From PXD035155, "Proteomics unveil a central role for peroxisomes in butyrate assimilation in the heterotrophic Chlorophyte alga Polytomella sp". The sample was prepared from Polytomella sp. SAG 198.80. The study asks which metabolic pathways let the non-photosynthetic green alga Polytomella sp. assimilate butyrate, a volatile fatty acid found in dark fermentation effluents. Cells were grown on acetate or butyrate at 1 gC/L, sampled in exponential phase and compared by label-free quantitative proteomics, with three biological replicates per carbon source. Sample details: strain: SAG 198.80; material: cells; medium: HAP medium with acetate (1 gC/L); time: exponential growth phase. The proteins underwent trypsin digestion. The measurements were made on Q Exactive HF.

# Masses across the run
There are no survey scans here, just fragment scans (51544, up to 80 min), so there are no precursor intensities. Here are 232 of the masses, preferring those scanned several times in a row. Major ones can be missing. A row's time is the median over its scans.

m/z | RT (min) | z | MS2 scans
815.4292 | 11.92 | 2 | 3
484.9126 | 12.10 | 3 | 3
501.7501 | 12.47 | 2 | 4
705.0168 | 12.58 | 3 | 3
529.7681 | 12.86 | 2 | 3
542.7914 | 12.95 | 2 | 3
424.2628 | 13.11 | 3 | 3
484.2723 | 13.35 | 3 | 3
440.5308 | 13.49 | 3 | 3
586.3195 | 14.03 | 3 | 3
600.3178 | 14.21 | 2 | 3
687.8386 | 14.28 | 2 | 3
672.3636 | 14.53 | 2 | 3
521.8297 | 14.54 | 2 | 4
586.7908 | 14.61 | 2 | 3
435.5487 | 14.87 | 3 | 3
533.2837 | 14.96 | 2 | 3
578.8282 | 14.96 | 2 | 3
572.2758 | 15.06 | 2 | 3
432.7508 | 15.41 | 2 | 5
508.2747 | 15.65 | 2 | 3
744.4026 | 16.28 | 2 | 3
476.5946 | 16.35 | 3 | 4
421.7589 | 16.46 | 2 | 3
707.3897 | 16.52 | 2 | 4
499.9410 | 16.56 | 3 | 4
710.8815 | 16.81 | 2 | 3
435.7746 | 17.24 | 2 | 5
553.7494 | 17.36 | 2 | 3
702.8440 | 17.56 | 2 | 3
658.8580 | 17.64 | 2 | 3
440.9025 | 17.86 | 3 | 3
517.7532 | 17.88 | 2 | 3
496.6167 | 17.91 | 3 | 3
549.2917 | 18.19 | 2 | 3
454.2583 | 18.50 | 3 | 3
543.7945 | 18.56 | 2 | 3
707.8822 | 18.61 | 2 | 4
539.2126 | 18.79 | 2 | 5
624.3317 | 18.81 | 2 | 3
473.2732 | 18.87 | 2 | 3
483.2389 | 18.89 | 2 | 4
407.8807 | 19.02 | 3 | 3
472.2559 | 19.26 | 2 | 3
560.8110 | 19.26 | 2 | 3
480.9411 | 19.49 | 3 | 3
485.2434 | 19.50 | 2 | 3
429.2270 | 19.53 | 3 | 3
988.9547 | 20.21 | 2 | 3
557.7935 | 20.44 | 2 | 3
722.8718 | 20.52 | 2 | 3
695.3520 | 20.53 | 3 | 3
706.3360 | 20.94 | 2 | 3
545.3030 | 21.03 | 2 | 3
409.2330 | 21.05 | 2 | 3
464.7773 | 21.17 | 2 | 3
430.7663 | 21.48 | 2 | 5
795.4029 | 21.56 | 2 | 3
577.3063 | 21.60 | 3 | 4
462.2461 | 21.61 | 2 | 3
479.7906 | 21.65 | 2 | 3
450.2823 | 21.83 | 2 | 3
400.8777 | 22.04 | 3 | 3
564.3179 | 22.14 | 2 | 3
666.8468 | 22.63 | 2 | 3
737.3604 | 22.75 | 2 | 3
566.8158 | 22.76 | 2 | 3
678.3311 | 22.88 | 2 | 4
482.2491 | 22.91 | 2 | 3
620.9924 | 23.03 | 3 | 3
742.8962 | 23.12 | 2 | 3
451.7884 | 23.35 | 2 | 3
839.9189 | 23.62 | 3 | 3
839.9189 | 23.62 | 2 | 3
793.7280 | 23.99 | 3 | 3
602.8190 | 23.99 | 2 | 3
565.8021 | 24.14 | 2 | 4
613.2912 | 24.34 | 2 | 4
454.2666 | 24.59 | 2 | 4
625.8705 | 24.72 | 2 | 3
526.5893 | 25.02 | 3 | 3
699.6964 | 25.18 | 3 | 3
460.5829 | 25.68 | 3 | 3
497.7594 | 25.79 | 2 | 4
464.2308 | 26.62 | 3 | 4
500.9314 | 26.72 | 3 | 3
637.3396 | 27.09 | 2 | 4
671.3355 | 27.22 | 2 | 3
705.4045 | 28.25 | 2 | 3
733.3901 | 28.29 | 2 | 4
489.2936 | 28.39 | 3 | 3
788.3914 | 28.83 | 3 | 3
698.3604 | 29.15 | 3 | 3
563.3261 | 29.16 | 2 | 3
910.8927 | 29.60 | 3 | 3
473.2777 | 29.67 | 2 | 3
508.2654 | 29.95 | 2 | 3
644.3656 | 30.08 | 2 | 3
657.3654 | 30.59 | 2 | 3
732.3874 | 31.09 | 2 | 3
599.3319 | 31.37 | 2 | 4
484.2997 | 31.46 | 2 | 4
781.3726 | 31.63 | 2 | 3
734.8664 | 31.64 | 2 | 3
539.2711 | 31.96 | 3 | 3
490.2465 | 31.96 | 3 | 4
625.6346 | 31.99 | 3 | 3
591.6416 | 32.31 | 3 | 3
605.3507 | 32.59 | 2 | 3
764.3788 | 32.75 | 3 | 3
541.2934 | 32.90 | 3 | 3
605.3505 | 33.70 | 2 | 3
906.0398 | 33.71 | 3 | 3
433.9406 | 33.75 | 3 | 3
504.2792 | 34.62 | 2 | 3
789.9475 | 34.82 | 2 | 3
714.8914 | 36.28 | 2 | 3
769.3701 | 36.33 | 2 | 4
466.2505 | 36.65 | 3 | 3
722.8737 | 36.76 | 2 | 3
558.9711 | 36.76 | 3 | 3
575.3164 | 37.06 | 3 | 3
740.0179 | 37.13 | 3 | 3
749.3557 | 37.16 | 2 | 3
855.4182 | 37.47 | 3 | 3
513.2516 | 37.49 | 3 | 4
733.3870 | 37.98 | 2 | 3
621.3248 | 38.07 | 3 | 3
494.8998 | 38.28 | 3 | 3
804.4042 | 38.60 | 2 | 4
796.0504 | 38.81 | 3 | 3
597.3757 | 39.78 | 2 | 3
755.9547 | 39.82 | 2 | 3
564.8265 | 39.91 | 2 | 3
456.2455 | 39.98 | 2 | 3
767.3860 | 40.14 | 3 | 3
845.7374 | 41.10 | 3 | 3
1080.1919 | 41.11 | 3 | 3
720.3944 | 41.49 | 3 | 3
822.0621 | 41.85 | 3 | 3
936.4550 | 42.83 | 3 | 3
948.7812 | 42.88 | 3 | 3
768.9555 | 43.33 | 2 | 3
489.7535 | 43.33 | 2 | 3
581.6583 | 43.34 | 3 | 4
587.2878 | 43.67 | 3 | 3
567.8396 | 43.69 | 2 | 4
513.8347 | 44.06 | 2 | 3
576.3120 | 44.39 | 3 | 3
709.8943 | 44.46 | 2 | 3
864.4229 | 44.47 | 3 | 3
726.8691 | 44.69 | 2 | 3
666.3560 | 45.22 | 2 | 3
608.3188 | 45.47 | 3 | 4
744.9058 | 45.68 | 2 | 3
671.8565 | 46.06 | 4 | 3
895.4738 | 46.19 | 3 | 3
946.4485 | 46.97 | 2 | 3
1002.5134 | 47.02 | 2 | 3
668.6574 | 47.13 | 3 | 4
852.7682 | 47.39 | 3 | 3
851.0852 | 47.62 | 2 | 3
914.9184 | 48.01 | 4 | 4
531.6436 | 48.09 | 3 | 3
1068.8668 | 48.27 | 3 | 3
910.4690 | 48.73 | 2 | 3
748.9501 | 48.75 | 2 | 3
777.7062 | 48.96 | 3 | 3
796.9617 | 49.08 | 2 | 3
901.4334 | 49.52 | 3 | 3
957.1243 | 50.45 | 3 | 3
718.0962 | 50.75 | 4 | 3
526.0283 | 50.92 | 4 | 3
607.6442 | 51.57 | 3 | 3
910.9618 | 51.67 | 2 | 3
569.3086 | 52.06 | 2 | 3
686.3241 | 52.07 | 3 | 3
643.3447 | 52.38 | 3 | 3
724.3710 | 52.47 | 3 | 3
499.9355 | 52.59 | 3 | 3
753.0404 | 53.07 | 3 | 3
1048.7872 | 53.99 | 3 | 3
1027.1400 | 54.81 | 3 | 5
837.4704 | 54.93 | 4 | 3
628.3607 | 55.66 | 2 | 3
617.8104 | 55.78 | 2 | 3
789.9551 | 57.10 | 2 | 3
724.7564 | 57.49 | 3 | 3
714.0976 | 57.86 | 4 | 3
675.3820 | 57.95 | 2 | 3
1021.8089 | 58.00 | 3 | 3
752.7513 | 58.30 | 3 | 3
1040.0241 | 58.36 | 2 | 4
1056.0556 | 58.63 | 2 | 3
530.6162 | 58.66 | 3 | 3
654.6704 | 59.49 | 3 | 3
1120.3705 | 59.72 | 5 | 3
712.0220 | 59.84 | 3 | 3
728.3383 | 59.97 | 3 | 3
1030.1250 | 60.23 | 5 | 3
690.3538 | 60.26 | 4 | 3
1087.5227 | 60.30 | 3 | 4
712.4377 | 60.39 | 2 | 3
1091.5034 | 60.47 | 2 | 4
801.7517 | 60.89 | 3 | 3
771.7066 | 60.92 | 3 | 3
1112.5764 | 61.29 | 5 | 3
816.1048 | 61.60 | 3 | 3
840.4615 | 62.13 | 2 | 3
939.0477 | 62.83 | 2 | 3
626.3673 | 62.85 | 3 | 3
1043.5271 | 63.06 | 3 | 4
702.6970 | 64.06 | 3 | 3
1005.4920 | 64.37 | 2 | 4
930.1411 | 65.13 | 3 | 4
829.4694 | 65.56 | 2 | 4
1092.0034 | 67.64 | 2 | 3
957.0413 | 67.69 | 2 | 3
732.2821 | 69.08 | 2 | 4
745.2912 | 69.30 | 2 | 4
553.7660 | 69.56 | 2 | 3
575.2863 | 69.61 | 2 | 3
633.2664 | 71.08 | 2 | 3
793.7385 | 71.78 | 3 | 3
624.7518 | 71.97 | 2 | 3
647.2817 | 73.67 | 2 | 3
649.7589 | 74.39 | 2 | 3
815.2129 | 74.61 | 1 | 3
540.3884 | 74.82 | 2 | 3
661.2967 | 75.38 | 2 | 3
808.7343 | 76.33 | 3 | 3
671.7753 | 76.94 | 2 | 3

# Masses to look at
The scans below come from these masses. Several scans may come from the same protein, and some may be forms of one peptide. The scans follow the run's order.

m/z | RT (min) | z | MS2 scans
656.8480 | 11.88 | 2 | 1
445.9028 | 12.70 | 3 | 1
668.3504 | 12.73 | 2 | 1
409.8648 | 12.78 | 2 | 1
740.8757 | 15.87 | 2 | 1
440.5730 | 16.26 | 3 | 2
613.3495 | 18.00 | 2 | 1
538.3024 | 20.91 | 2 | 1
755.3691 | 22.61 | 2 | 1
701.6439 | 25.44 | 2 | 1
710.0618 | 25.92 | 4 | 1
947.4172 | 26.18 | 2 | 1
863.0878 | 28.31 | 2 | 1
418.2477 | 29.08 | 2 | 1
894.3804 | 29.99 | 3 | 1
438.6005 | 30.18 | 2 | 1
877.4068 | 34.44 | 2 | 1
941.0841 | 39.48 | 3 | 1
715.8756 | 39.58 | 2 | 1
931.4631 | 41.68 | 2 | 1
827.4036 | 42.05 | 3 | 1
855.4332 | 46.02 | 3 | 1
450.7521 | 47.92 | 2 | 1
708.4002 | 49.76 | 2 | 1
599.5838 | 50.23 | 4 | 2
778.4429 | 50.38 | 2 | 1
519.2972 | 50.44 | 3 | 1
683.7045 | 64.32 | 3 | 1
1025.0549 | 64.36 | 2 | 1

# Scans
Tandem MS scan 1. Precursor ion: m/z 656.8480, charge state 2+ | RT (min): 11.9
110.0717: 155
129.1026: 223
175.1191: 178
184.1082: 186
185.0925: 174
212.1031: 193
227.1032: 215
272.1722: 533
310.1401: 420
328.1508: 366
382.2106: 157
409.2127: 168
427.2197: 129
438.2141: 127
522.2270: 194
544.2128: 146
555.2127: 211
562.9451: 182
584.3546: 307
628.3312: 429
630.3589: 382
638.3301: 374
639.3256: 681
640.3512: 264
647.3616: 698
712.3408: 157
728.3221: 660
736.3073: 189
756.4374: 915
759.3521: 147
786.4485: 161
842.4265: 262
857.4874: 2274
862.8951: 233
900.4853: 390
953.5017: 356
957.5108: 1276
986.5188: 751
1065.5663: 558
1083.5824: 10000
Top hit: QTPETVPGQVTR (good)
Source protein: Uncharacterized protein (PPAR00522_LOCUS13521, A0A7S0V225, Polytomella parva)
What each peak is:
y(1) 175.1191
b(2)-H2O 212.1031
int PE 227.1032
b(3)-NH3 310.1401
int TPE 328.1508
int VPGQ 382.2106
int PETV 427.2197
y(7) 756.4374
y(8) 857.4874
y(9) 986.5188
y(10)-H2O 1065.5663
y(10) 1083.5824

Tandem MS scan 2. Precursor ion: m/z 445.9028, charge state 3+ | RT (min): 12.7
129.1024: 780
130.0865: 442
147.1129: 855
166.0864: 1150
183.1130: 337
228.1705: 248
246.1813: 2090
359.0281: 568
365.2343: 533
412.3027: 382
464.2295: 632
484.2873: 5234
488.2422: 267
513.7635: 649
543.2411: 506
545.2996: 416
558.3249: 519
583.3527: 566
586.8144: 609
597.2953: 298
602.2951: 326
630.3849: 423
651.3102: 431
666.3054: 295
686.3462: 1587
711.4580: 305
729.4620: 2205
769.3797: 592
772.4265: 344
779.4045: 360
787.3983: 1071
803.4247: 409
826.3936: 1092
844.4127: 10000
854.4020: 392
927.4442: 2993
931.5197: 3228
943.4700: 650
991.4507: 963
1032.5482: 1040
Top hit: VM(+15.99)GTSDVRLDVK (firm)
Source protein: 60S ribosomal protein L31 (PPAR00522_LOCUS1009, A0A7S0Y7K8, Polytomella parva)
What each peak is:
y(1)-H2O 129.1024
y(1)-NH3 130.0865
y(1) 147.1129
b(2)-CH4SO 183.1130
y(2)-H2O 228.1705
y(2) 246.1813
y(6)^2+ 365.2343
int DVRL 484.2873
b(6)-CH4SO 543.2411
y(10)^2+ 545.2996
y(6) 729.4620
y(8) 931.5197

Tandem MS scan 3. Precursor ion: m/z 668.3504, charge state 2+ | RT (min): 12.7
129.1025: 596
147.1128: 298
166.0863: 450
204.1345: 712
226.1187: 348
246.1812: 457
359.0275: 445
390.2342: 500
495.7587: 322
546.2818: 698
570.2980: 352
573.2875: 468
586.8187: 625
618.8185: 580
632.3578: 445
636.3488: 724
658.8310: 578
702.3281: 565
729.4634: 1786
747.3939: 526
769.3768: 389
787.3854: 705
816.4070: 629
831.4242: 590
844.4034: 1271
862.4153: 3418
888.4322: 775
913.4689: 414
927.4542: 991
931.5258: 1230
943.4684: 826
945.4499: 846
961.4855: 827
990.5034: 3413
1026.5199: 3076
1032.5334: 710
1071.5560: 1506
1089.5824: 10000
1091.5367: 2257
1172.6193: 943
Same neutral mass as scan 2, at another charge and at about the same time. Recurring here: that scan's y(1), y(2), y(6) and y(8).
Top hit: VM(+15.99)GTSDVRLDVK (firm)
Source protein: 60S ribosomal protein L31 (PPAR00522_LOCUS1009, A0A7S0Y7K8, Polytomella parva)
What each peak is:
y(1)-H2O 129.1025
y(1) 147.1128
y(2) 246.1812
y(11)-CH4SO^2+ 586.8187
y(11)^2+ 618.8185
prec-CH4SO^2+ 636.3488
y(6) 729.4634
b(8)-H2O 844.4034
b(8) 862.4153
y(8) 931.5258
b(10)-CH4SO 1026.5199
y(10) 1089.5824

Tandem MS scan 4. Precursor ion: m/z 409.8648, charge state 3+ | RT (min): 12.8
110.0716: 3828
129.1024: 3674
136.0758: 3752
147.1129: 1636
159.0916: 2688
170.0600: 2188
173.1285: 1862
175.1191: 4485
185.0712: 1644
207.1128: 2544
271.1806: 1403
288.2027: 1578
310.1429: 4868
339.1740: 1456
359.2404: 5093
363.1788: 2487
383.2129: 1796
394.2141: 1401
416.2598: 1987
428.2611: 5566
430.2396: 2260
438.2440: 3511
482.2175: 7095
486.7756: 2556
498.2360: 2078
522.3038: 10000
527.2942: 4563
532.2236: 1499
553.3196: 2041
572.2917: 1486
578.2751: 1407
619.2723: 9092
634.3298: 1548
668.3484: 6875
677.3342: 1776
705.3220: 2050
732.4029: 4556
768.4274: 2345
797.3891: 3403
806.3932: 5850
Top hit: MAEVEGLDAHR (firm)
Source protein: Histidinol dehydrogenase, chloroplastic (PPAR00522_LOCUS14327, A0A7S0V3R9, Polytomella parva)
What each peak is:
imm. H 110.0716
y(1) 175.1191
b(2)-H2O 185.0712
y(3) 383.2129
y(4) 498.2360
y(6) 668.3484
y(7) 797.3891

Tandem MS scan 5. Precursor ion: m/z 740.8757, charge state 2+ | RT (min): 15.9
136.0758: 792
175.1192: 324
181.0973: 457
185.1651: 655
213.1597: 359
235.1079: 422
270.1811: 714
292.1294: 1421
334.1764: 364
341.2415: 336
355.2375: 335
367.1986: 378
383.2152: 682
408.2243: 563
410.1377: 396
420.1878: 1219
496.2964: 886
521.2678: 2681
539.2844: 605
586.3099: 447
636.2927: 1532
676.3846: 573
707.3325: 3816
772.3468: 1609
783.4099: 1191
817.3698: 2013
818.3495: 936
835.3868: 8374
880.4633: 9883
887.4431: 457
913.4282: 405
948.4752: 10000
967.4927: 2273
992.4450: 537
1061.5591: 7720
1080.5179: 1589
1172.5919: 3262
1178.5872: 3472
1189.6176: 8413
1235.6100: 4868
Top hit: YQQLLQADSTASR (firm)
Source protein: Suppressor of forked domain-containing protein (PPAR00522_LOCUS22301, A0A7S0VQJ0, Polytomella parva)
What each peak is:
imm. Y 136.0758
y(1) 175.1192
b(2) 292.1294
b(3) 420.1878
y(5) 521.2678
y(11)-H2O^2+ 586.3099
y(6) 636.2927
y(7) 707.3325
y(8) 835.3868
y(9) 948.4752
y(10) 1061.5591
y(11)-NH3 1172.5919
y(11) 1189.6176

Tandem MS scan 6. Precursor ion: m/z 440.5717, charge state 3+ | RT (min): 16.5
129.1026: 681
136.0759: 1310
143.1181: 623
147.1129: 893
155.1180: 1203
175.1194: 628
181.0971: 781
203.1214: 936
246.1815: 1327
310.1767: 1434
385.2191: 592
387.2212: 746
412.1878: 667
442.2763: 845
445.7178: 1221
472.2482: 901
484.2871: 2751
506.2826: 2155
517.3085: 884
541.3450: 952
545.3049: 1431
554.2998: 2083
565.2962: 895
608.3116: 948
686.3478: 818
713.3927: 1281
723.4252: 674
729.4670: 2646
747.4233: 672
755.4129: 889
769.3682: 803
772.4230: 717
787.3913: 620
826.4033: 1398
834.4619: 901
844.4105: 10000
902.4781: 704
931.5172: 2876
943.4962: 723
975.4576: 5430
Against scan 3, this peptide measures about 15.99 Da lighter. Shared peaks include scan 3's y(1), y(2), y(6) and y(8).
Top hit: VMGTSDVRLDVK (good)
Source protein: 60S ribosomal protein L31 (PPAR00522_LOCUS1009, A0A7S0Y7K8, Polytomella parva)
What each peak is:
y(1)-H2O 129.1026
y(1) 147.1129
a(2) 203.1214
y(2) 246.1815
y(10)^2+ 545.3049
y(6) 729.4670
y(8) 931.5172

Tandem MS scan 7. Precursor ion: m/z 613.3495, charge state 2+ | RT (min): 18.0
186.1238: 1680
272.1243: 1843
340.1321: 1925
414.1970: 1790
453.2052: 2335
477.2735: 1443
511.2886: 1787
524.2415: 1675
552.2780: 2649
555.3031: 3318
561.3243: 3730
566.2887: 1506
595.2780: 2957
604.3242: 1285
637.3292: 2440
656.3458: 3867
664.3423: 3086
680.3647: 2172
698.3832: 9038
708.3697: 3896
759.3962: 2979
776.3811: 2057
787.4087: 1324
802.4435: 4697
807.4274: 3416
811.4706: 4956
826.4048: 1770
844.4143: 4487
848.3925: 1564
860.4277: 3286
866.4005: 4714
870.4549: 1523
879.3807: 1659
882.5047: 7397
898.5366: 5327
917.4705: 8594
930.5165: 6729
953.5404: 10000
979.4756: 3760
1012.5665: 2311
Top hit: NVNPNSLVIQK (tentative)
Source protein: Prolyl endopeptidase (PPAR00522_LOCUS1010, A0A7S0Y9S1, Polytomella parva), if the peptide is right
What each peak is:
a(2) 186.1238
y(8) 898.5366
y(9) 1012.5665

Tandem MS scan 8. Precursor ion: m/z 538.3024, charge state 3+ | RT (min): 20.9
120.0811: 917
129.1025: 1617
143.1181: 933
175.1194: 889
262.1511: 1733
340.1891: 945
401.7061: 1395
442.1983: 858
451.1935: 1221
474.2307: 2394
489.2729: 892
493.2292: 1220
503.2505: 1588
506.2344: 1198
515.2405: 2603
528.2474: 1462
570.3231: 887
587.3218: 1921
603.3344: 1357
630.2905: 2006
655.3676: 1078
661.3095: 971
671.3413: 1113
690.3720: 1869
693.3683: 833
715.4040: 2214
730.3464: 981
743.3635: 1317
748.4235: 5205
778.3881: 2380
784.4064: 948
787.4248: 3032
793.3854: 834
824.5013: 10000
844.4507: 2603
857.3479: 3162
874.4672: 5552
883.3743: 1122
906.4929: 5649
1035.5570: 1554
Top hit: KVLEDALEKLPDSR (firm)
Source protein: Suppressor of forked domain-containing protein (PPAR00522_LOCUS22301, A0A7S0VQJ0, Polytomella parva)
What each peak is:
y(1) 175.1194
y(2) 262.1511
y(4) 474.2307
y(5) 587.3218
y(12)^2+ 693.3683
y(6) 715.4040
y(7) 844.4507

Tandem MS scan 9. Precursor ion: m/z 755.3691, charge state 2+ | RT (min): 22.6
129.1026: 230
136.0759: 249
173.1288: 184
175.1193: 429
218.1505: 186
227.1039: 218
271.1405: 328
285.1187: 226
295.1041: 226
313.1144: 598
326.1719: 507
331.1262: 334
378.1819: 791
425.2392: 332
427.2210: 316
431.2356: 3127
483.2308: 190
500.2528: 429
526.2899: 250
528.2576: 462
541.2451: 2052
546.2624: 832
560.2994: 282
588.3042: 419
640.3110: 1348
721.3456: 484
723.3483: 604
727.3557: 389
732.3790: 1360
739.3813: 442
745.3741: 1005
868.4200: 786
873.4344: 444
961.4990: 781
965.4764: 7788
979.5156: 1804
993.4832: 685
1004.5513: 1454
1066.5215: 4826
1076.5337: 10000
Top hit: ADGSITPEVVYC(+57.02)AK (firm)
Source protein: Histidinol dehydrogenase, chloroplastic (PPAR00522_LOCUS14327, A0A7S0V3R9, Polytomella parva)
What each peak is:
y(1)-H2O 129.1026
imm. Y 136.0759
y(2) 218.1505
int PE 227.1039
b(4)-H2O 313.1144
int PEV 326.1719
b(4) 331.1262
y(3) 378.1819
int PEVV 425.2392
int TPEV 427.2210
y(4) 541.2451
int PEVVY 588.3042
y(5) 640.3110
y(6) 739.3813
y(7) 868.4200
y(8) 965.4764
y(9) 1066.5215

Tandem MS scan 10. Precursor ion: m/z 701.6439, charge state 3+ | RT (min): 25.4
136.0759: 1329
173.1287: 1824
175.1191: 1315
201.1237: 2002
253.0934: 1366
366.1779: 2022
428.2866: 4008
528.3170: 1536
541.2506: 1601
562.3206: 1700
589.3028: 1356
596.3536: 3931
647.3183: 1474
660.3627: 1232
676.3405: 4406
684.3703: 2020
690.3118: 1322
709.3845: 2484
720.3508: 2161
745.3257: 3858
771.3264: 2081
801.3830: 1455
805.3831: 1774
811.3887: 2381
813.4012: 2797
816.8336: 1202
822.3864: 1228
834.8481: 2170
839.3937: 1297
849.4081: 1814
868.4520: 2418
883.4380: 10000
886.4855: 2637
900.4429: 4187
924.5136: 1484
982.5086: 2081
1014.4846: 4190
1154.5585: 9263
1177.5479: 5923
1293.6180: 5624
Top hit: SLAYC(+57.02)QSDYNSHSLWDR picked at isotope +1 (good); else SLAYC(+57.02)Q(+0.98)SDYNSHSLWDR (speculative)
Deamidation and a 13C precursor both add about 1 Da.
Source protein: Suppressor of forked domain-containing protein (PPAR00522_LOCUS22301, A0A7S0VQJ0, Polytomella parva)
What each peak is (top candidate):
imm. Y 136.0759
a(2) 173.1287
y(1) 175.1191
b(2) 201.1237
y(4) 589.3028
y(5) 676.3405
y(11)^2+ 690.3118
y(12)-H2O^2+ 745.3257
y(6) 813.4012
y(7) 900.4429
y(8) 1014.4846
y(9) 1177.5479

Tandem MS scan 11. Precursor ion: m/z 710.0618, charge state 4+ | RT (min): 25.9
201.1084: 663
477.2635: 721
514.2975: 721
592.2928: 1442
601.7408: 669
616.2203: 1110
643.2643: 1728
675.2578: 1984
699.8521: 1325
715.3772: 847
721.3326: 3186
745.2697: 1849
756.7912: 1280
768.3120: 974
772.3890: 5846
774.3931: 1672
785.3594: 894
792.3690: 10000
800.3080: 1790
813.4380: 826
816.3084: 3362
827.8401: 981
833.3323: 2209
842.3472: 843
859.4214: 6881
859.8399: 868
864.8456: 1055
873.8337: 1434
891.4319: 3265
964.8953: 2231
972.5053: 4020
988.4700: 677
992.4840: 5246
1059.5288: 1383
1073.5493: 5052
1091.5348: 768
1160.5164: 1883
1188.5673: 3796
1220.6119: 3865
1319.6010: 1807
Top hit: RNDDDEAKEEM(+15.99)YSFVTVAEDQTTK (firm)
Source protein: 60S ribosomal protein L31 (PPAR00522_LOCUS1009, A0A7S0Y7K8, Polytomella parva)
What each peak is:
y(4) 477.2635
y(5) 592.2928
b(10)^2+ 601.7408
b(5) 616.2203
b(11)^2+ 675.2578
y(6) 721.3326
b(6) 745.2697
b(12)^2+ 756.7912
y(7) 792.3690
b(13)^2+ 800.3080
b(7) 816.3084
b(14)-H2O^2+ 864.8456
b(14)^2+ 873.8337
y(8) 891.4319
b(16)-H2O^2+ 964.8953
y(9) 992.4840
y(10)-H2O 1073.5493
y(10) 1091.5348
y(20)-NH3^2+ 1160.5164
y(11)-H2O 1220.6119

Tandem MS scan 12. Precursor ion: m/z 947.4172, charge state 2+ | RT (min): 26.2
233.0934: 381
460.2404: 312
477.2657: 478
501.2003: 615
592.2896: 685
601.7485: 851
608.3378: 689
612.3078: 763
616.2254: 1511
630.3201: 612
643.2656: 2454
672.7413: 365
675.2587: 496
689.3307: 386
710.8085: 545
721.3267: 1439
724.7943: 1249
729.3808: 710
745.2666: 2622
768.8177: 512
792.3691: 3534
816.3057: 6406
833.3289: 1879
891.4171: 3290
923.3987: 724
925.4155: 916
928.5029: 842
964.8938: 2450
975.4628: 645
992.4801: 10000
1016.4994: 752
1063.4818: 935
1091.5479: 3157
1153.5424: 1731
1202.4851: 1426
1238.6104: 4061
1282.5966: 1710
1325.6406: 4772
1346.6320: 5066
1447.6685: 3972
Relative to scan 11, the neutral mass is about 943.40 Da lighter. The peaks in common include scan 11's y(4), y(5), y(6), y(7), y(8), y(9) and y(10).
Top hit: EEM(+15.99)YSFVTVAEDQTTK (firm)
Source protein: 60S ribosomal protein L31 (PPAR00522_LOCUS1009, A0A7S0Y7K8, Polytomella parva)
What each peak is:
y(4)-NH3 460.2404
y(4) 477.2657
y(5) 592.2896
y(6) 721.3267
y(7) 792.3691
y(8) 891.4171
y(9)-NH3 975.4628
y(9) 992.4801
y(10) 1091.5479
y(11) 1238.6104
y(12) 1325.6406

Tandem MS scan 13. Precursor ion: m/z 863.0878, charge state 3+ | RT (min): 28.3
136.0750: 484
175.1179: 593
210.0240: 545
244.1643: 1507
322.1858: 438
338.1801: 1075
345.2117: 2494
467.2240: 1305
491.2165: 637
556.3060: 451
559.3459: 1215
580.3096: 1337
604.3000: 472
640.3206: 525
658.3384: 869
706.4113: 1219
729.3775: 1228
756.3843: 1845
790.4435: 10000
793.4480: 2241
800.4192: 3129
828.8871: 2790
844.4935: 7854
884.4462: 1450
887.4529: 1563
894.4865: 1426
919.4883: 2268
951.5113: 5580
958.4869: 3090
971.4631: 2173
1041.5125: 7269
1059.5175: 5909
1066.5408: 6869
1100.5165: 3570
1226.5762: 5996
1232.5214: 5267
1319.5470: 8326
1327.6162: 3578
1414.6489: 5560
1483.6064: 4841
Top hit: unassigned

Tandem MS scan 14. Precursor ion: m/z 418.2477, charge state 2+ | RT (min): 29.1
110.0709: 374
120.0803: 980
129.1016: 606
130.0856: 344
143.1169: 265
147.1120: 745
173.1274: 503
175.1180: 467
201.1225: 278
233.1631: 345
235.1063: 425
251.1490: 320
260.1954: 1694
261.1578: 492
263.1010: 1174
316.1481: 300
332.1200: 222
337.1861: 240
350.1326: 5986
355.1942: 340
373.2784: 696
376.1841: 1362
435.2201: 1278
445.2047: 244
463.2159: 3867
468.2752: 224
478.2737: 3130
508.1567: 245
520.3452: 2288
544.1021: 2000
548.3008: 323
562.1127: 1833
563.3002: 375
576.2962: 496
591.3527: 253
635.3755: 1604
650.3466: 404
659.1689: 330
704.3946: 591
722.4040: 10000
Top hit: LSDFLIK (firm)
Source protein: Major facilitator superfamily (MFS) profile domain-containing protein (PPAR00522_LOCUS10507, A0A7S0V090, Polytomella parva)
What each peak is:
imm. F 120.0803
y(1)-H2O 129.1016
y(1)-NH3 130.0856
y(1) 147.1120
a(2) 173.1274
b(2) 201.1225
int FL-CO 233.1631
int DF-CO 235.1063
y(2) 260.1954
int FL 261.1578
int DF 263.1010
b(3) 316.1481
int SDF-H2O 332.1200
int SDF 350.1326
y(3) 373.2784
int DFL 376.1841
a(4) 435.2201
b(4)-H2O 445.2047
b(4) 463.2159
y(4) 520.3452
a(5) 548.3008
b(5) 576.2962
y(5) 635.3755
y(6)-H2O 704.3946
y(6) 722.4040

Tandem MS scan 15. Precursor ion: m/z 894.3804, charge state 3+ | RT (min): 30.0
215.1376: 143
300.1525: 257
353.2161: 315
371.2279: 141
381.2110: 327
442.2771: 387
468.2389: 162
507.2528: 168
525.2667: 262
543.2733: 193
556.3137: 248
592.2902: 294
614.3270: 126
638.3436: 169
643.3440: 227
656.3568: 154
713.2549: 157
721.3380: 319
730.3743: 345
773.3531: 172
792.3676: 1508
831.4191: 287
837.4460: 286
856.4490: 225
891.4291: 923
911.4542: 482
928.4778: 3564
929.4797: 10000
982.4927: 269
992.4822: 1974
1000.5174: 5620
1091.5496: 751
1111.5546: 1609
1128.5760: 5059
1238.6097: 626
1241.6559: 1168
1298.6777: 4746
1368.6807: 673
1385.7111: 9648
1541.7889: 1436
Against scan 11, the neutral mass is about 156.10 Da lighter. The peaks in common include that scan's y(5), y(6), y(7), y(8), y(9) and y(10).
Top hit: NDDDEAKEEM(+15.99)YSFVTVAEDQTTK (good)
Source protein: 60S ribosomal protein L31 (PPAR00522_LOCUS1009, A0A7S0Y7K8, Polytomella parva)
What each peak is:
y(5) 592.2902
b(12)-H2O^2+ 713.2549
y(6) 721.3380
y(7) 792.3676
y(8) 891.4291
y(9) 992.4822
y(10) 1091.5496
y(11) 1238.6097

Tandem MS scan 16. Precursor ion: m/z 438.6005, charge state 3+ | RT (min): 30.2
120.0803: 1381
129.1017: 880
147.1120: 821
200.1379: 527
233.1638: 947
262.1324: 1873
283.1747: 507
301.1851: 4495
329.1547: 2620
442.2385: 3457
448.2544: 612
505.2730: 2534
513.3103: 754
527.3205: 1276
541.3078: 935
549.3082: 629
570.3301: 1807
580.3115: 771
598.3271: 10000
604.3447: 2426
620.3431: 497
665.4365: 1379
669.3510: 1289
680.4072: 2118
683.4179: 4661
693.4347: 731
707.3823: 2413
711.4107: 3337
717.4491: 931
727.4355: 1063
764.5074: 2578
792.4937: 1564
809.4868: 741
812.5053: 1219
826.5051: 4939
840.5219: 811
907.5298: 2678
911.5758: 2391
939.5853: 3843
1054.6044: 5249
Top hit: IFNIVRPIVDK (firm)
Source protein: Histidinol dehydrogenase, chloroplastic (PPAR00522_LOCUS14327, A0A7S0V3R9, Polytomella parva)
What each peak is:
imm. F 120.0803
y(1)-H2O 129.1017
y(1) 147.1120
a(2) 233.1638
y(2) 262.1324
y(9)^2+ 527.3205
b(5)-NH3 570.3301
y(6) 727.4355
y(7)-NH3 809.4868
a(7) 812.5053
y(7) 826.5051
b(7) 840.5219
y(8) 939.5853
Further peaks fit a co-eluting peptide: RGDIVGIVGFPGK, charge 3, m/z 438.92; its peaks: y(3) 301.1851, b(3) 329.1547, b(4) 442.2385, y(4) 448.2544, y(5) 505.2730, b(5) 541.3078, b(6) 598.3271, b(7) 711.4107

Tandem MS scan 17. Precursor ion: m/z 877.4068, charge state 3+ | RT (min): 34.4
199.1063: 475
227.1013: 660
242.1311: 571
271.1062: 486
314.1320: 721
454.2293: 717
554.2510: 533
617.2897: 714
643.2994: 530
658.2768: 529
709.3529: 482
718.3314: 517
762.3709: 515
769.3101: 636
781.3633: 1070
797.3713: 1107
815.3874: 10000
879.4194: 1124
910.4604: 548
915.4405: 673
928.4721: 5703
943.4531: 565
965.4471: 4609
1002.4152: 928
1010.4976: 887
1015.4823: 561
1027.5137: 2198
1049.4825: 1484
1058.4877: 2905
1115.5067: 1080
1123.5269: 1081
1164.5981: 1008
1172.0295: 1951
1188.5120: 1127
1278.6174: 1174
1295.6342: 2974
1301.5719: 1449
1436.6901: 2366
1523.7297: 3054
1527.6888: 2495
Top hit: WTPESVGDYASGTNHVLPTYGYSK picked at isotope +1 (firm)
Source protein: Histidinol dehydrogenase, chloroplastic (PPAR00522_LOCUS14327, A0A7S0V3R9, Polytomella parva)
What each peak is:
y(3)^2+ 199.1063
int PE 227.1013
int PES 314.1320
y(4) 454.2293
y(5) 617.2897
y(6) 718.3314
y(14)^2+ 762.3709
y(22)^3+ 781.3633
y(7)-H2O 797.3713
y(7) 815.3874
y(16)^2+ 879.4194
y(8)-H2O 910.4604
y(8) 928.4721
y(18)^2+ 965.4471
y(20)-H2O^2+ 1049.4825
y(20)^2+ 1058.4877
y(10) 1164.5981
y(13) 1436.6901
y(14) 1523.7297

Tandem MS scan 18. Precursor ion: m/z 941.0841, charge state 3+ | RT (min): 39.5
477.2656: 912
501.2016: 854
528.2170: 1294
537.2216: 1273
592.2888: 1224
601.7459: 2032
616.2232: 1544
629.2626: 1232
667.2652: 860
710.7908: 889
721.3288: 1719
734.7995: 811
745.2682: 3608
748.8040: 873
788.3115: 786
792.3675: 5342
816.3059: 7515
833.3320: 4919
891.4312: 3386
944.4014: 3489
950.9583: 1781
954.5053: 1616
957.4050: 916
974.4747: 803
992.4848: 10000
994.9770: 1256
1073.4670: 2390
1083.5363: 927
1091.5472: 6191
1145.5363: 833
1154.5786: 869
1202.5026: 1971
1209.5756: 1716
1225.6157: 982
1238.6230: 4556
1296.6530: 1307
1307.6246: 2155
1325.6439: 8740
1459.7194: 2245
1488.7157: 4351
Compared with scan 11, this peptide measures about 15.99 Da lighter. The peaks in common include scan 11's b(10)^2+, y(4), y(5), y(6), y(7), y(8), y(9) and y(10). Shifted by that mass, divided by the ion's charge: that scan's b(11)^2+ to 667.2652, b(12)^2+ to 748.8040.
Top hit: RNDDDEAKEEMYSFVTVAEDQTTK (firm)
Source protein: 60S ribosomal protein L31 (PPAR00522_LOCUS1009, A0A7S0Y7K8, Polytomella parva)
What each peak is:
y(4) 477.2656
b(4) 501.2016
b(9)-H2O^2+ 528.2170
b(9)^2+ 537.2216
y(5) 592.2888
b(10)^2+ 601.7459
b(5) 616.2232
b(11)^2+ 667.2652
y(6) 721.3288
b(6) 745.2682
b(12)^2+ 748.8040
a(7) 788.3115
y(7) 792.3675
b(7) 816.3059
y(8) 891.4312
b(8) 944.4014
b(16)-NH3^2+ 957.4050
y(9)-H2O 974.4747
y(9) 992.4848
y(10) 1091.5472
b(10) 1202.5026
y(11) 1238.6230
y(12)-H2O 1307.6246
y(12) 1325.6439
y(13) 1488.7157

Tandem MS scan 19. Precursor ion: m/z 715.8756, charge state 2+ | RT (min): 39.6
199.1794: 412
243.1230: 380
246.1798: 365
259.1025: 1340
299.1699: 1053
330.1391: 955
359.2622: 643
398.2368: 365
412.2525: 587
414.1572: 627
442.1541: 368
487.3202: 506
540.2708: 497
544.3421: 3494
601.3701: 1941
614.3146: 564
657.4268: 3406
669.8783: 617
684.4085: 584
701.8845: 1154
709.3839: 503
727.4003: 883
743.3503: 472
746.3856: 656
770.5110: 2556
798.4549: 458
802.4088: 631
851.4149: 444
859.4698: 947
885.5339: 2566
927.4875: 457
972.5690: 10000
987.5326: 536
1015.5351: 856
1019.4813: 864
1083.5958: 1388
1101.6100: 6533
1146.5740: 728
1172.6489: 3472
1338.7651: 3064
Top hit: SGNAESDILGQLVK (firm)
Source protein: Major facilitator superfamily (MFS) profile domain-containing protein (PPAR00522_LOCUS10507, A0A7S0V090, Polytomella parva)
What each peak is:
y(2) 246.1798
b(3) 259.1025
int LGQ 299.1699
b(4) 330.1391
y(3) 359.2622
int GQLV 398.2368
int ILGQ 412.2525
b(5)-NH3 442.1541
y(4) 487.3202
y(5) 544.3421
y(6) 657.4268
y(7) 770.5110
y(8) 885.5339
y(9) 972.5690
y(10)-H2O 1083.5958
y(10) 1101.6100
y(11) 1172.6489

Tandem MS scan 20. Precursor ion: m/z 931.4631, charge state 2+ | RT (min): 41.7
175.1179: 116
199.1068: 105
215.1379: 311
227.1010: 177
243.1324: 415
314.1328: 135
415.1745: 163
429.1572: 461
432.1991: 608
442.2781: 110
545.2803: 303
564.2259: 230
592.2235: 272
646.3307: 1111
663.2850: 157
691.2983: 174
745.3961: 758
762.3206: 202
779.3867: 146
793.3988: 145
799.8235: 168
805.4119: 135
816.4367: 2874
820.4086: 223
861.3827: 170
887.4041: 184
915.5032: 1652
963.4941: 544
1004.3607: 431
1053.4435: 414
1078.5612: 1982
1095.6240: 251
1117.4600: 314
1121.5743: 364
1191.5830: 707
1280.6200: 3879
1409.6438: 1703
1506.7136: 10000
Top hit: ELLPESDYVAVTLPC(+57.02)R (firm)
Source protein: Uncharacterized protein (PPAR00522_LOCUS13885, A0A6U0WEY4, Polytomella parva)
What each peak is:
y(1) 175.1179
int PE-CO 199.1068
a(2) 215.1379
int PE 227.1010
b(2) 243.1324
int PES 314.1328
y(3)-NH3 415.1745
int PESD 429.1572
y(3) 432.1991
y(4) 545.2803
int PESDY 592.2235
y(5) 646.3307
y(6) 745.3961
y(7) 816.4367
y(8) 915.5032
y(9) 1078.5612
y(11) 1280.6200
y(13) 1506.7136

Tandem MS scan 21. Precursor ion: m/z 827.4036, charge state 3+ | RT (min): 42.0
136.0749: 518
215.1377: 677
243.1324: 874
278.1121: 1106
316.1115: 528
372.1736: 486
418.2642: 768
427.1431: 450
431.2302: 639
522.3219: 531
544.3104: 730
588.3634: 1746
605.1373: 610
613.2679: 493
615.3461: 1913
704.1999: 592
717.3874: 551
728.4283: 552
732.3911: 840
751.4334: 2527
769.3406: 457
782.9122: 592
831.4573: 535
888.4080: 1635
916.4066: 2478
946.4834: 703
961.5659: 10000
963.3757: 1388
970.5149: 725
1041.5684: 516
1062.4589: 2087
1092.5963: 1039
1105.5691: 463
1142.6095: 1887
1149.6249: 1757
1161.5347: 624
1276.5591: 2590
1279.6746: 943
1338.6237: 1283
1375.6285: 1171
Top hit: DRPEDVGFPPVEPVDVALSSQAR (good)
Source protein: Major facilitator superfamily (MFS) profile domain-containing protein (PPAR00522_LOCUS10507, A0A7S0V090, Polytomella parva)
What each peak is:
y(7) 732.3911
b(7) 769.3406
y(15)^2+ 782.9122
y(8) 831.4573
a(8) 888.4080
b(8) 916.4066
y(9) 946.4834
y(11) 1142.6095
b(12) 1338.6237

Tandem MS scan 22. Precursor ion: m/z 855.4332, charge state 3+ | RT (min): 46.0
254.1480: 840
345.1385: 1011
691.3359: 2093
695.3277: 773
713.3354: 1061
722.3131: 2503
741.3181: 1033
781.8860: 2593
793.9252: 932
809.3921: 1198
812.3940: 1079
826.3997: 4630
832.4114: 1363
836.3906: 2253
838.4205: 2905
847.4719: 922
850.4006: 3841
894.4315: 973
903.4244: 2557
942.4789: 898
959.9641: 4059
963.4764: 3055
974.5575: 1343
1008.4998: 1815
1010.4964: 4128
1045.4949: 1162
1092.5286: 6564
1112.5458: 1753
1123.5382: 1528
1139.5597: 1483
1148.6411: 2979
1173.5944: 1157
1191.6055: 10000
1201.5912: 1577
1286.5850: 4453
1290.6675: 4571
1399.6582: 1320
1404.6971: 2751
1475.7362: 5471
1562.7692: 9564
Top hit: ASLSSVTNELSANVVELKEETESK (good)
Source protein: Uncharacterized protein (PPAR00522_LOCUS3948, A0A7S0UNI3, Polytomella parva)
What each peak is:
b(3)-H2O 254.1480
int TNE 345.1385
y(6) 722.3131
y(14)^2+ 781.8860
y(7)-H2O 832.4114
y(15)^2+ 838.4205
y(7) 850.4006
y(16)-NH3^2+ 894.4315
y(17)^2+ 959.9641
y(8) 963.4764
y(18)^2+ 1010.4964
y(9) 1092.5286
y(10)-H2O 1173.5944
y(10) 1191.6055
y(11) 1290.6675
y(12) 1404.6971
y(13) 1475.7362
y(14) 1562.7692

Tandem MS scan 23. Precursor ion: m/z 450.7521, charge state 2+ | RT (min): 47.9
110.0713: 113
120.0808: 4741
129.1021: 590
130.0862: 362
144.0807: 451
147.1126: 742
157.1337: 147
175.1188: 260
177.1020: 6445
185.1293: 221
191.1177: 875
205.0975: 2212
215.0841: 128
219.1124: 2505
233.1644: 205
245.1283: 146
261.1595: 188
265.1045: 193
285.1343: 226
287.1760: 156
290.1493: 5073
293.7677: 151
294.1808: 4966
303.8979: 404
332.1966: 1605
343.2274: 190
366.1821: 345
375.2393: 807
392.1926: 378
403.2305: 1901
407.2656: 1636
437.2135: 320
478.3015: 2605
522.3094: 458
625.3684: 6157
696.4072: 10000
Top hit: GFAFALFK (firm)
Source protein: RRM domain-containing protein (PPAR00522_LOCUS14892, A0A7S0V4Z4, Polytomella parva)
What each peak is:
imm. F 120.0808
y(1)-H2O 129.1021
y(1)-NH3 130.0862
y(1) 147.1126
int AL-CO 157.1337
a(2) 177.1020
int AL 185.1293
int FA-CO 191.1177
b(2) 205.0975
int FA 219.1124
int LF-CO 233.1644
int LF 261.1595
int AFA 290.1493
y(2) 294.1808
int FAL 332.1966
int FAF 366.1821
int AFAL 403.2305
y(3) 407.2656
y(4) 478.3015
y(5) 625.3684
y(6) 696.4072

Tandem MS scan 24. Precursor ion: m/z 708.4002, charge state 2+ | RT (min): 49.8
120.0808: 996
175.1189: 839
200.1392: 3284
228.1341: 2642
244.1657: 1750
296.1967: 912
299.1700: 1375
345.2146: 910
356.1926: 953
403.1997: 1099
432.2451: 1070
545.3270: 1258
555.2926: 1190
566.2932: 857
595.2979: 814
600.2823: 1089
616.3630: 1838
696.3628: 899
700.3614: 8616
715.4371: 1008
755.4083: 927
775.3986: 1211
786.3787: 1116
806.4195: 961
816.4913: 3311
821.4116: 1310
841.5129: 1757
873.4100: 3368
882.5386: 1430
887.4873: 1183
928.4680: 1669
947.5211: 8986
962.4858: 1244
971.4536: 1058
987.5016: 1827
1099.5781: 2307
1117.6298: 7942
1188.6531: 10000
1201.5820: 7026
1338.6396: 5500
Top hit: NLAGLMTVALSTPK (firm)
Source protein: Uncharacterized protein (PPAR00522_LOCUS13885, A0A6U0WEY4, Polytomella parva)
What each peak is:
a(2) 200.1392
b(2) 228.1341
y(2) 244.1657
b(3) 299.1700
y(3) 345.2146
b(4) 356.1926
int GLMT 403.1997
y(4) 432.2451
y(5) 545.3270
y(6) 616.3630
y(7) 715.4371
y(8) 816.4913
y(9) 947.5211
y(11) 1117.6298
y(12) 1188.6531

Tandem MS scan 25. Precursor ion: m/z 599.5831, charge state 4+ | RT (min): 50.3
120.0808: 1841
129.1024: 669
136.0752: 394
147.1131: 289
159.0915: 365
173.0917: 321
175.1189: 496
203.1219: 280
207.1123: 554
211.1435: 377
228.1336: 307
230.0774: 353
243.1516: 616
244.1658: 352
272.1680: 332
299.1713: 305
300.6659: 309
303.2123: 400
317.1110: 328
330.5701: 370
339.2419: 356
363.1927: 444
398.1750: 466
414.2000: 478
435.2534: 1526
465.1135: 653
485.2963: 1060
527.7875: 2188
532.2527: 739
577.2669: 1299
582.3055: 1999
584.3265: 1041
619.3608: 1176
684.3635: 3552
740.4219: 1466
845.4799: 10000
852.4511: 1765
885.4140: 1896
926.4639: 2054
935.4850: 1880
Top hit: FSDNIKPILEALNAGVLN(+0.98)GRPR (good)
Source protein: Uncharacterized protein (PPAR00522_LOCUS13885, A0A6U0WEY4, Polytomella parva)
What each peak is:
imm. F 120.0808
y(1) 175.1189
a(2) 207.1123
int AGV 228.1336
y(4)^2+ 243.1516
y(2) 272.1680
int ALN 299.1713
y(5)^2+ 300.6659
int SDN 317.1110
int IKP 339.2419
y(8)^2+ 435.2534
y(4) 485.2963
y(10)^2+ 527.7875
b(5) 577.2669
y(11)^2+ 584.3265
y(13)^2+ 684.3635

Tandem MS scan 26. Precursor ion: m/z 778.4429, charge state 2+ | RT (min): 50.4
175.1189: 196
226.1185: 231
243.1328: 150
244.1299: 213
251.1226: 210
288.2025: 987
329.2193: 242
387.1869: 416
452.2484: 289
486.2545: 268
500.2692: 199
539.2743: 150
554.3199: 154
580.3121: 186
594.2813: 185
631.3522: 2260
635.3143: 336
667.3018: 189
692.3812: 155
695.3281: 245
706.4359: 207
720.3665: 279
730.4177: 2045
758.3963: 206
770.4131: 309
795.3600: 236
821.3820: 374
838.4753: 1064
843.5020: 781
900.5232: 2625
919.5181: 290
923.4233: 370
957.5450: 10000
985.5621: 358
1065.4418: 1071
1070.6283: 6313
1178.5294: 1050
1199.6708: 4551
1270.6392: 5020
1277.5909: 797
Top hit: VSGLELGGLVGSLAAGR (firm)
Source protein: Major facilitator superfamily (MFS) profile domain-containing protein (PPAR00522_LOCUS10507, A0A7S0V090, Polytomella parva)
What each peak is:
y(1) 175.1189
b(3)-H2O 226.1185
int LE 243.1328
b(3) 244.1299
int SGLE 387.1869
b(5) 486.2545
y(7) 631.3522
y(8) 730.4177
y(9) 843.5020
y(10) 900.5232
y(11) 957.5450
y(12) 1070.6283
y(13) 1199.6708
Further peaks fit a co-eluting peptide: MFVLDEADEMLSR, charge 2, m/z 778.36; its peaks: y(5) 635.3143, y(7) 821.3820, y(9) 1065.4418, y(10) 1178.5294

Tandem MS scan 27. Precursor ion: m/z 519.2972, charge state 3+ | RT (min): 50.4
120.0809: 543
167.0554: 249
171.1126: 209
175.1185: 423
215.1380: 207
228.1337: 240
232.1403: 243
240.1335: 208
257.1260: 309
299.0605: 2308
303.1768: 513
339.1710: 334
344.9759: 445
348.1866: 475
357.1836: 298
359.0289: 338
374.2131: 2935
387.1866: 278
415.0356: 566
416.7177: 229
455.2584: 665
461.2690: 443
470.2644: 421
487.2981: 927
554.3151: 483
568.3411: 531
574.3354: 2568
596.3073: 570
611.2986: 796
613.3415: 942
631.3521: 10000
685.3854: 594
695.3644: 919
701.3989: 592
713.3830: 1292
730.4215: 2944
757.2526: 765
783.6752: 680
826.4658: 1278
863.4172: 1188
The same neutral mass as scan 26, in a different charge state and at about the same time. Shared peaks include scan 26's y(1), y(7) and y(8).
Top hit: VSGLELGGLVGSLAAGR (firm)
Source protein: Major facilitator superfamily (MFS) profile domain-containing protein (PPAR00522_LOCUS10507, A0A7S0V090, Polytomella parva)
What each peak is:
int GL 171.1126
y(1) 175.1185
int LGG 228.1337
y(2) 232.1403
y(3) 303.1768
y(4)-NH3 357.1836
y(4) 374.2131
int SGLE 387.1866
y(5) 487.2981
y(6) 574.3354
y(7)-H2O 613.3415
y(7) 631.3521
a(8) 685.3854
b(8)-H2O 695.3644
b(8) 713.3830
y(8) 730.4215
b(9) 826.4658

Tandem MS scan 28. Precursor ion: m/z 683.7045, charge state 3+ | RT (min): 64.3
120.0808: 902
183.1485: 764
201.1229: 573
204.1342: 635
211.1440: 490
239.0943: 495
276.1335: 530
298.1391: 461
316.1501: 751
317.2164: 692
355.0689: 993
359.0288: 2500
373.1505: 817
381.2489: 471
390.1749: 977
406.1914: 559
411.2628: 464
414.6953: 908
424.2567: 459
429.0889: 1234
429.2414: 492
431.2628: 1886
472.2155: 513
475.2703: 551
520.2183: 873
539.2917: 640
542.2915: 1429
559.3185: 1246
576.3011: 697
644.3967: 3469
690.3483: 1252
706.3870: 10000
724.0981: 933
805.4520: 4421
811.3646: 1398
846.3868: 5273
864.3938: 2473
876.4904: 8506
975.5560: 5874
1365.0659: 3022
Top hit: VTDLFNSSPIVAVFQNIGK (firm)
Source protein: Uncharacterized protein (PPAR00522_LOCUS13885, A0A6U0WEY4, Polytomella parva)
What each peak is:
imm. F 120.0808
int PI-CO 183.1485
b(2) 201.1229
y(2) 204.1342
int PI 211.1440
int FQ 276.1335
b(3)-H2O 298.1391
b(3) 316.1501
y(3) 317.2164
int PIVA 381.2489
int FQN 390.1749
b(4) 429.2414
y(4) 431.2628
y(5)-NH3 542.2915
y(5) 559.3185
b(5) 576.3011
b(6) 690.3483
y(6) 706.3870
y(7) 805.4520
b(8)-H2O 846.3868
b(8) 864.3938
y(8) 876.4904
y(9) 975.5560

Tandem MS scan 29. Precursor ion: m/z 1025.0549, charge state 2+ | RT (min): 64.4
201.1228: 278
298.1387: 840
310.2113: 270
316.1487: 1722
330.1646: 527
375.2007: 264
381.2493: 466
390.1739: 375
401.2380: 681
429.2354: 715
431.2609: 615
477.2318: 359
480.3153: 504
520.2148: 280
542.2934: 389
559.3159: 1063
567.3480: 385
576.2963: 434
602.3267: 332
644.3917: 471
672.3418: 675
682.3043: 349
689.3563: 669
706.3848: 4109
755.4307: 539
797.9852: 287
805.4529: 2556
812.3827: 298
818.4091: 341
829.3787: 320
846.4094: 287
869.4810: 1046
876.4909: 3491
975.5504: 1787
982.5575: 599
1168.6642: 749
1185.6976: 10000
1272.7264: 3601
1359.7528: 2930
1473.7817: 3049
Same neutral mass as scan 28, in a different charge state and at about the same time. The peaks in common include that scan's b(4), b(5), y(4), y(5), y(6), y(7), y(8) and y(9).
Top hit: VTDLFNSSPIVAVFQNIGK (firm)
Source protein: Uncharacterized protein (PPAR00522_LOCUS13885, A0A6U0WEY4, Polytomella parva)
What each peak is:
b(2) 201.1228
b(3)-H2O 298.1387
int PIV 310.2113
b(3) 316.1487
int TDL 330.1646
int LFN 375.2007
int PIVA 381.2493
int FQN 390.1739
a(4) 401.2380
b(4) 429.2354
y(4) 431.2609
int TDLF 477.2318
int PIVAV 480.3153
y(5)-NH3 542.2934
y(5) 559.3159
b(5) 576.2963
b(6)-H2O 672.3418
y(6)-NH3 689.3563
y(6) 706.3848
y(7) 805.4529
b(8)-H2O 846.4094
y(8) 876.4909
y(9) 975.5504
y(11)-NH3 1168.6642
y(11) 1185.6976
y(12) 1272.7264
y(13) 1359.7528
y(14) 1473.7817

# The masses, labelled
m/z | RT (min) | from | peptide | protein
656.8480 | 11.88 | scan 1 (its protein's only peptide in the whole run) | QTPETVPGQVTR | Uncharacterized protein (A0A7S0V225) (rests on one peptide)
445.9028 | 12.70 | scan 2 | VM(+15.99)GTSDVRLDVK | 60S ribosomal protein L31 (A0A7S0Y7K8)
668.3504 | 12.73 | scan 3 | VM(+15.99)GTSDVRLDVK | 60S ribosomal protein L31 (A0A7S0Y7K8)
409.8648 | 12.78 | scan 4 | MAEVEGLDAHR | Histidinol dehydrogenase, chloroplastic (A0A7S0V3R9)
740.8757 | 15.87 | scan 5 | YQQLLQADSTASR | Suppressor of forked domain-containing protein (A0A7S0VQJ0)
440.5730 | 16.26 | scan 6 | VMGTSDVRLDVK | 60S ribosomal protein L31 (A0A7S0Y7K8)
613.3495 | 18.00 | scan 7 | NVNPNSLVIQK (uncertain) | Prolyl endopeptidase (A0A7S0Y9S1), if the peptide is right
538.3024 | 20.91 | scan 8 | KVLEDALEKLPDSR | Suppressor of forked domain-containing protein (A0A7S0VQJ0)
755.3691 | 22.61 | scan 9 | ADGSITPEVVYC(+57.02)AK | Histidinol dehydrogenase, chloroplastic (A0A7S0V3R9)
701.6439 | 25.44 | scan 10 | SLAYC(+57.02)QSDYNSHSLWDR picked at isotope +1 | Suppressor of forked domain-containing protein (A0A7S0VQJ0)
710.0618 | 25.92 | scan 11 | RNDDDEAKEEM(+15.99)YSFVTVAEDQTTK | 60S ribosomal protein L31 (A0A7S0Y7K8)
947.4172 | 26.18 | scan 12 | EEM(+15.99)YSFVTVAEDQTTK | 60S ribosomal protein L31 (A0A7S0Y7K8)
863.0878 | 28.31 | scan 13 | not assigned | -
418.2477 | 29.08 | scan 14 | LSDFLIK | Major facilitator superfamily (MFS) profile domain-containing protein (A0A7S0V090)
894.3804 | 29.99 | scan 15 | NDDDEAKEEM(+15.99)YSFVTVAEDQTTK | 60S ribosomal protein L31 (A0A7S0Y7K8)
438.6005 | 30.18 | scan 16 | IFNIVRPIVDK | Histidinol dehydrogenase, chloroplastic (A0A7S0V3R9)
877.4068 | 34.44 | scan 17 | WTPESVGDYASGTNHVLPTYGYSK picked at isotope +1 | Histidinol dehydrogenase, chloroplastic (A0A7S0V3R9)
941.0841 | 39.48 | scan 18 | RNDDDEAKEEMYSFVTVAEDQTTK | 60S ribosomal protein L31 (A0A7S0Y7K8)
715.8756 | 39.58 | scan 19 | SGNAESDILGQLVK | Major facilitator superfamily (MFS) profile domain-containing protein (A0A7S0V090)
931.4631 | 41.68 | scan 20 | ELLPESDYVAVTLPC(+57.02)R | Uncharacterized protein (A0A6U0WEY4)
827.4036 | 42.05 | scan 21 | DRPEDVGFPPVEPVDVALSSQAR | Major facilitator superfamily (MFS) profile domain-containing protein (A0A7S0V090)
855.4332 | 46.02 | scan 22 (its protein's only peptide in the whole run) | ASLSSVTNELSANVVELKEETESK | Uncharacterized protein (A0A7S0UNI3) (rests on one peptide)
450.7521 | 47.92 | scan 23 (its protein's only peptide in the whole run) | GFAFALFK | RRM domain-containing protein (A0A7S0V4Z4) (rests on one peptide)
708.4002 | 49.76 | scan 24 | NLAGLMTVALSTPK | Uncharacterized protein (A0A6U0WEY4)
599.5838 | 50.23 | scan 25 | FSDNIKPILEALNAGVLN(+0.98)GRPR | Uncharacterized protein (A0A6U0WEY4)
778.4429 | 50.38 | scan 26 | VSGLELGGLVGSLAAGR | Major facilitator superfamily (MFS) profile domain-containing protein (A0A7S0V090)
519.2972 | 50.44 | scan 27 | VSGLELGGLVGSLAAGR | Major facilitator superfamily (MFS) profile domain-containing protein (A0A7S0V090)
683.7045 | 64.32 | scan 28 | VTDLFNSSPIVAVFQNIGK | Uncharacterized protein (A0A6U0WEY4)
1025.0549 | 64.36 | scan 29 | VTDLFNSSPIVAVFQNIGK | Uncharacterized protein (A0A6U0WEY4)

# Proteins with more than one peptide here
- Scans 2, 3, 6, 11, 12, 15 and 18: 4 peptides of 60S ribosomal protein L31 (PPAR00522_LOCUS1009, A0A7S0Y7K8, Polytomella parva). These scans cover residues 65-76 and 101-124 of its 134 residues.
- Scans 4, 9, 16 and 17: 4 peptides of Histidinol dehydrogenase, chloroplastic (PPAR00522_LOCUS14327, A0A7S0V3R9, Polytomella parva). These scans cover residues 70-80, 201-214, 393-416 and 450-460 of its 473 residues.
- Scans 5, 8 and 10: 3 peptides of Suppressor of forked domain-containing protein (PPAR00522_LOCUS22301, A0A7S0VQJ0, Polytomella parva). These scans cover residues 133-149, 457-469 and 567-580 of its 632 residues.
- Scans 14, 19, 21, 26 and 27: 4 peptides of Major facilitator superfamily (MFS) profile domain-containing protein (PPAR00522_LOCUS10507, A0A7S0V090, Polytomella parva). These scans cover residues 335-357, 371-384 and 433-456 of its 598 residues.
- Scans 20, 24, 25, 28 and 29: 4 peptides of Uncharacterized protein (PPAR00522_LOCUS13885, A0A6U0WEY4, Polytomella parva). These scans cover residues 19-37, 53-68, 110-131 and 136-149 of its 235 residues.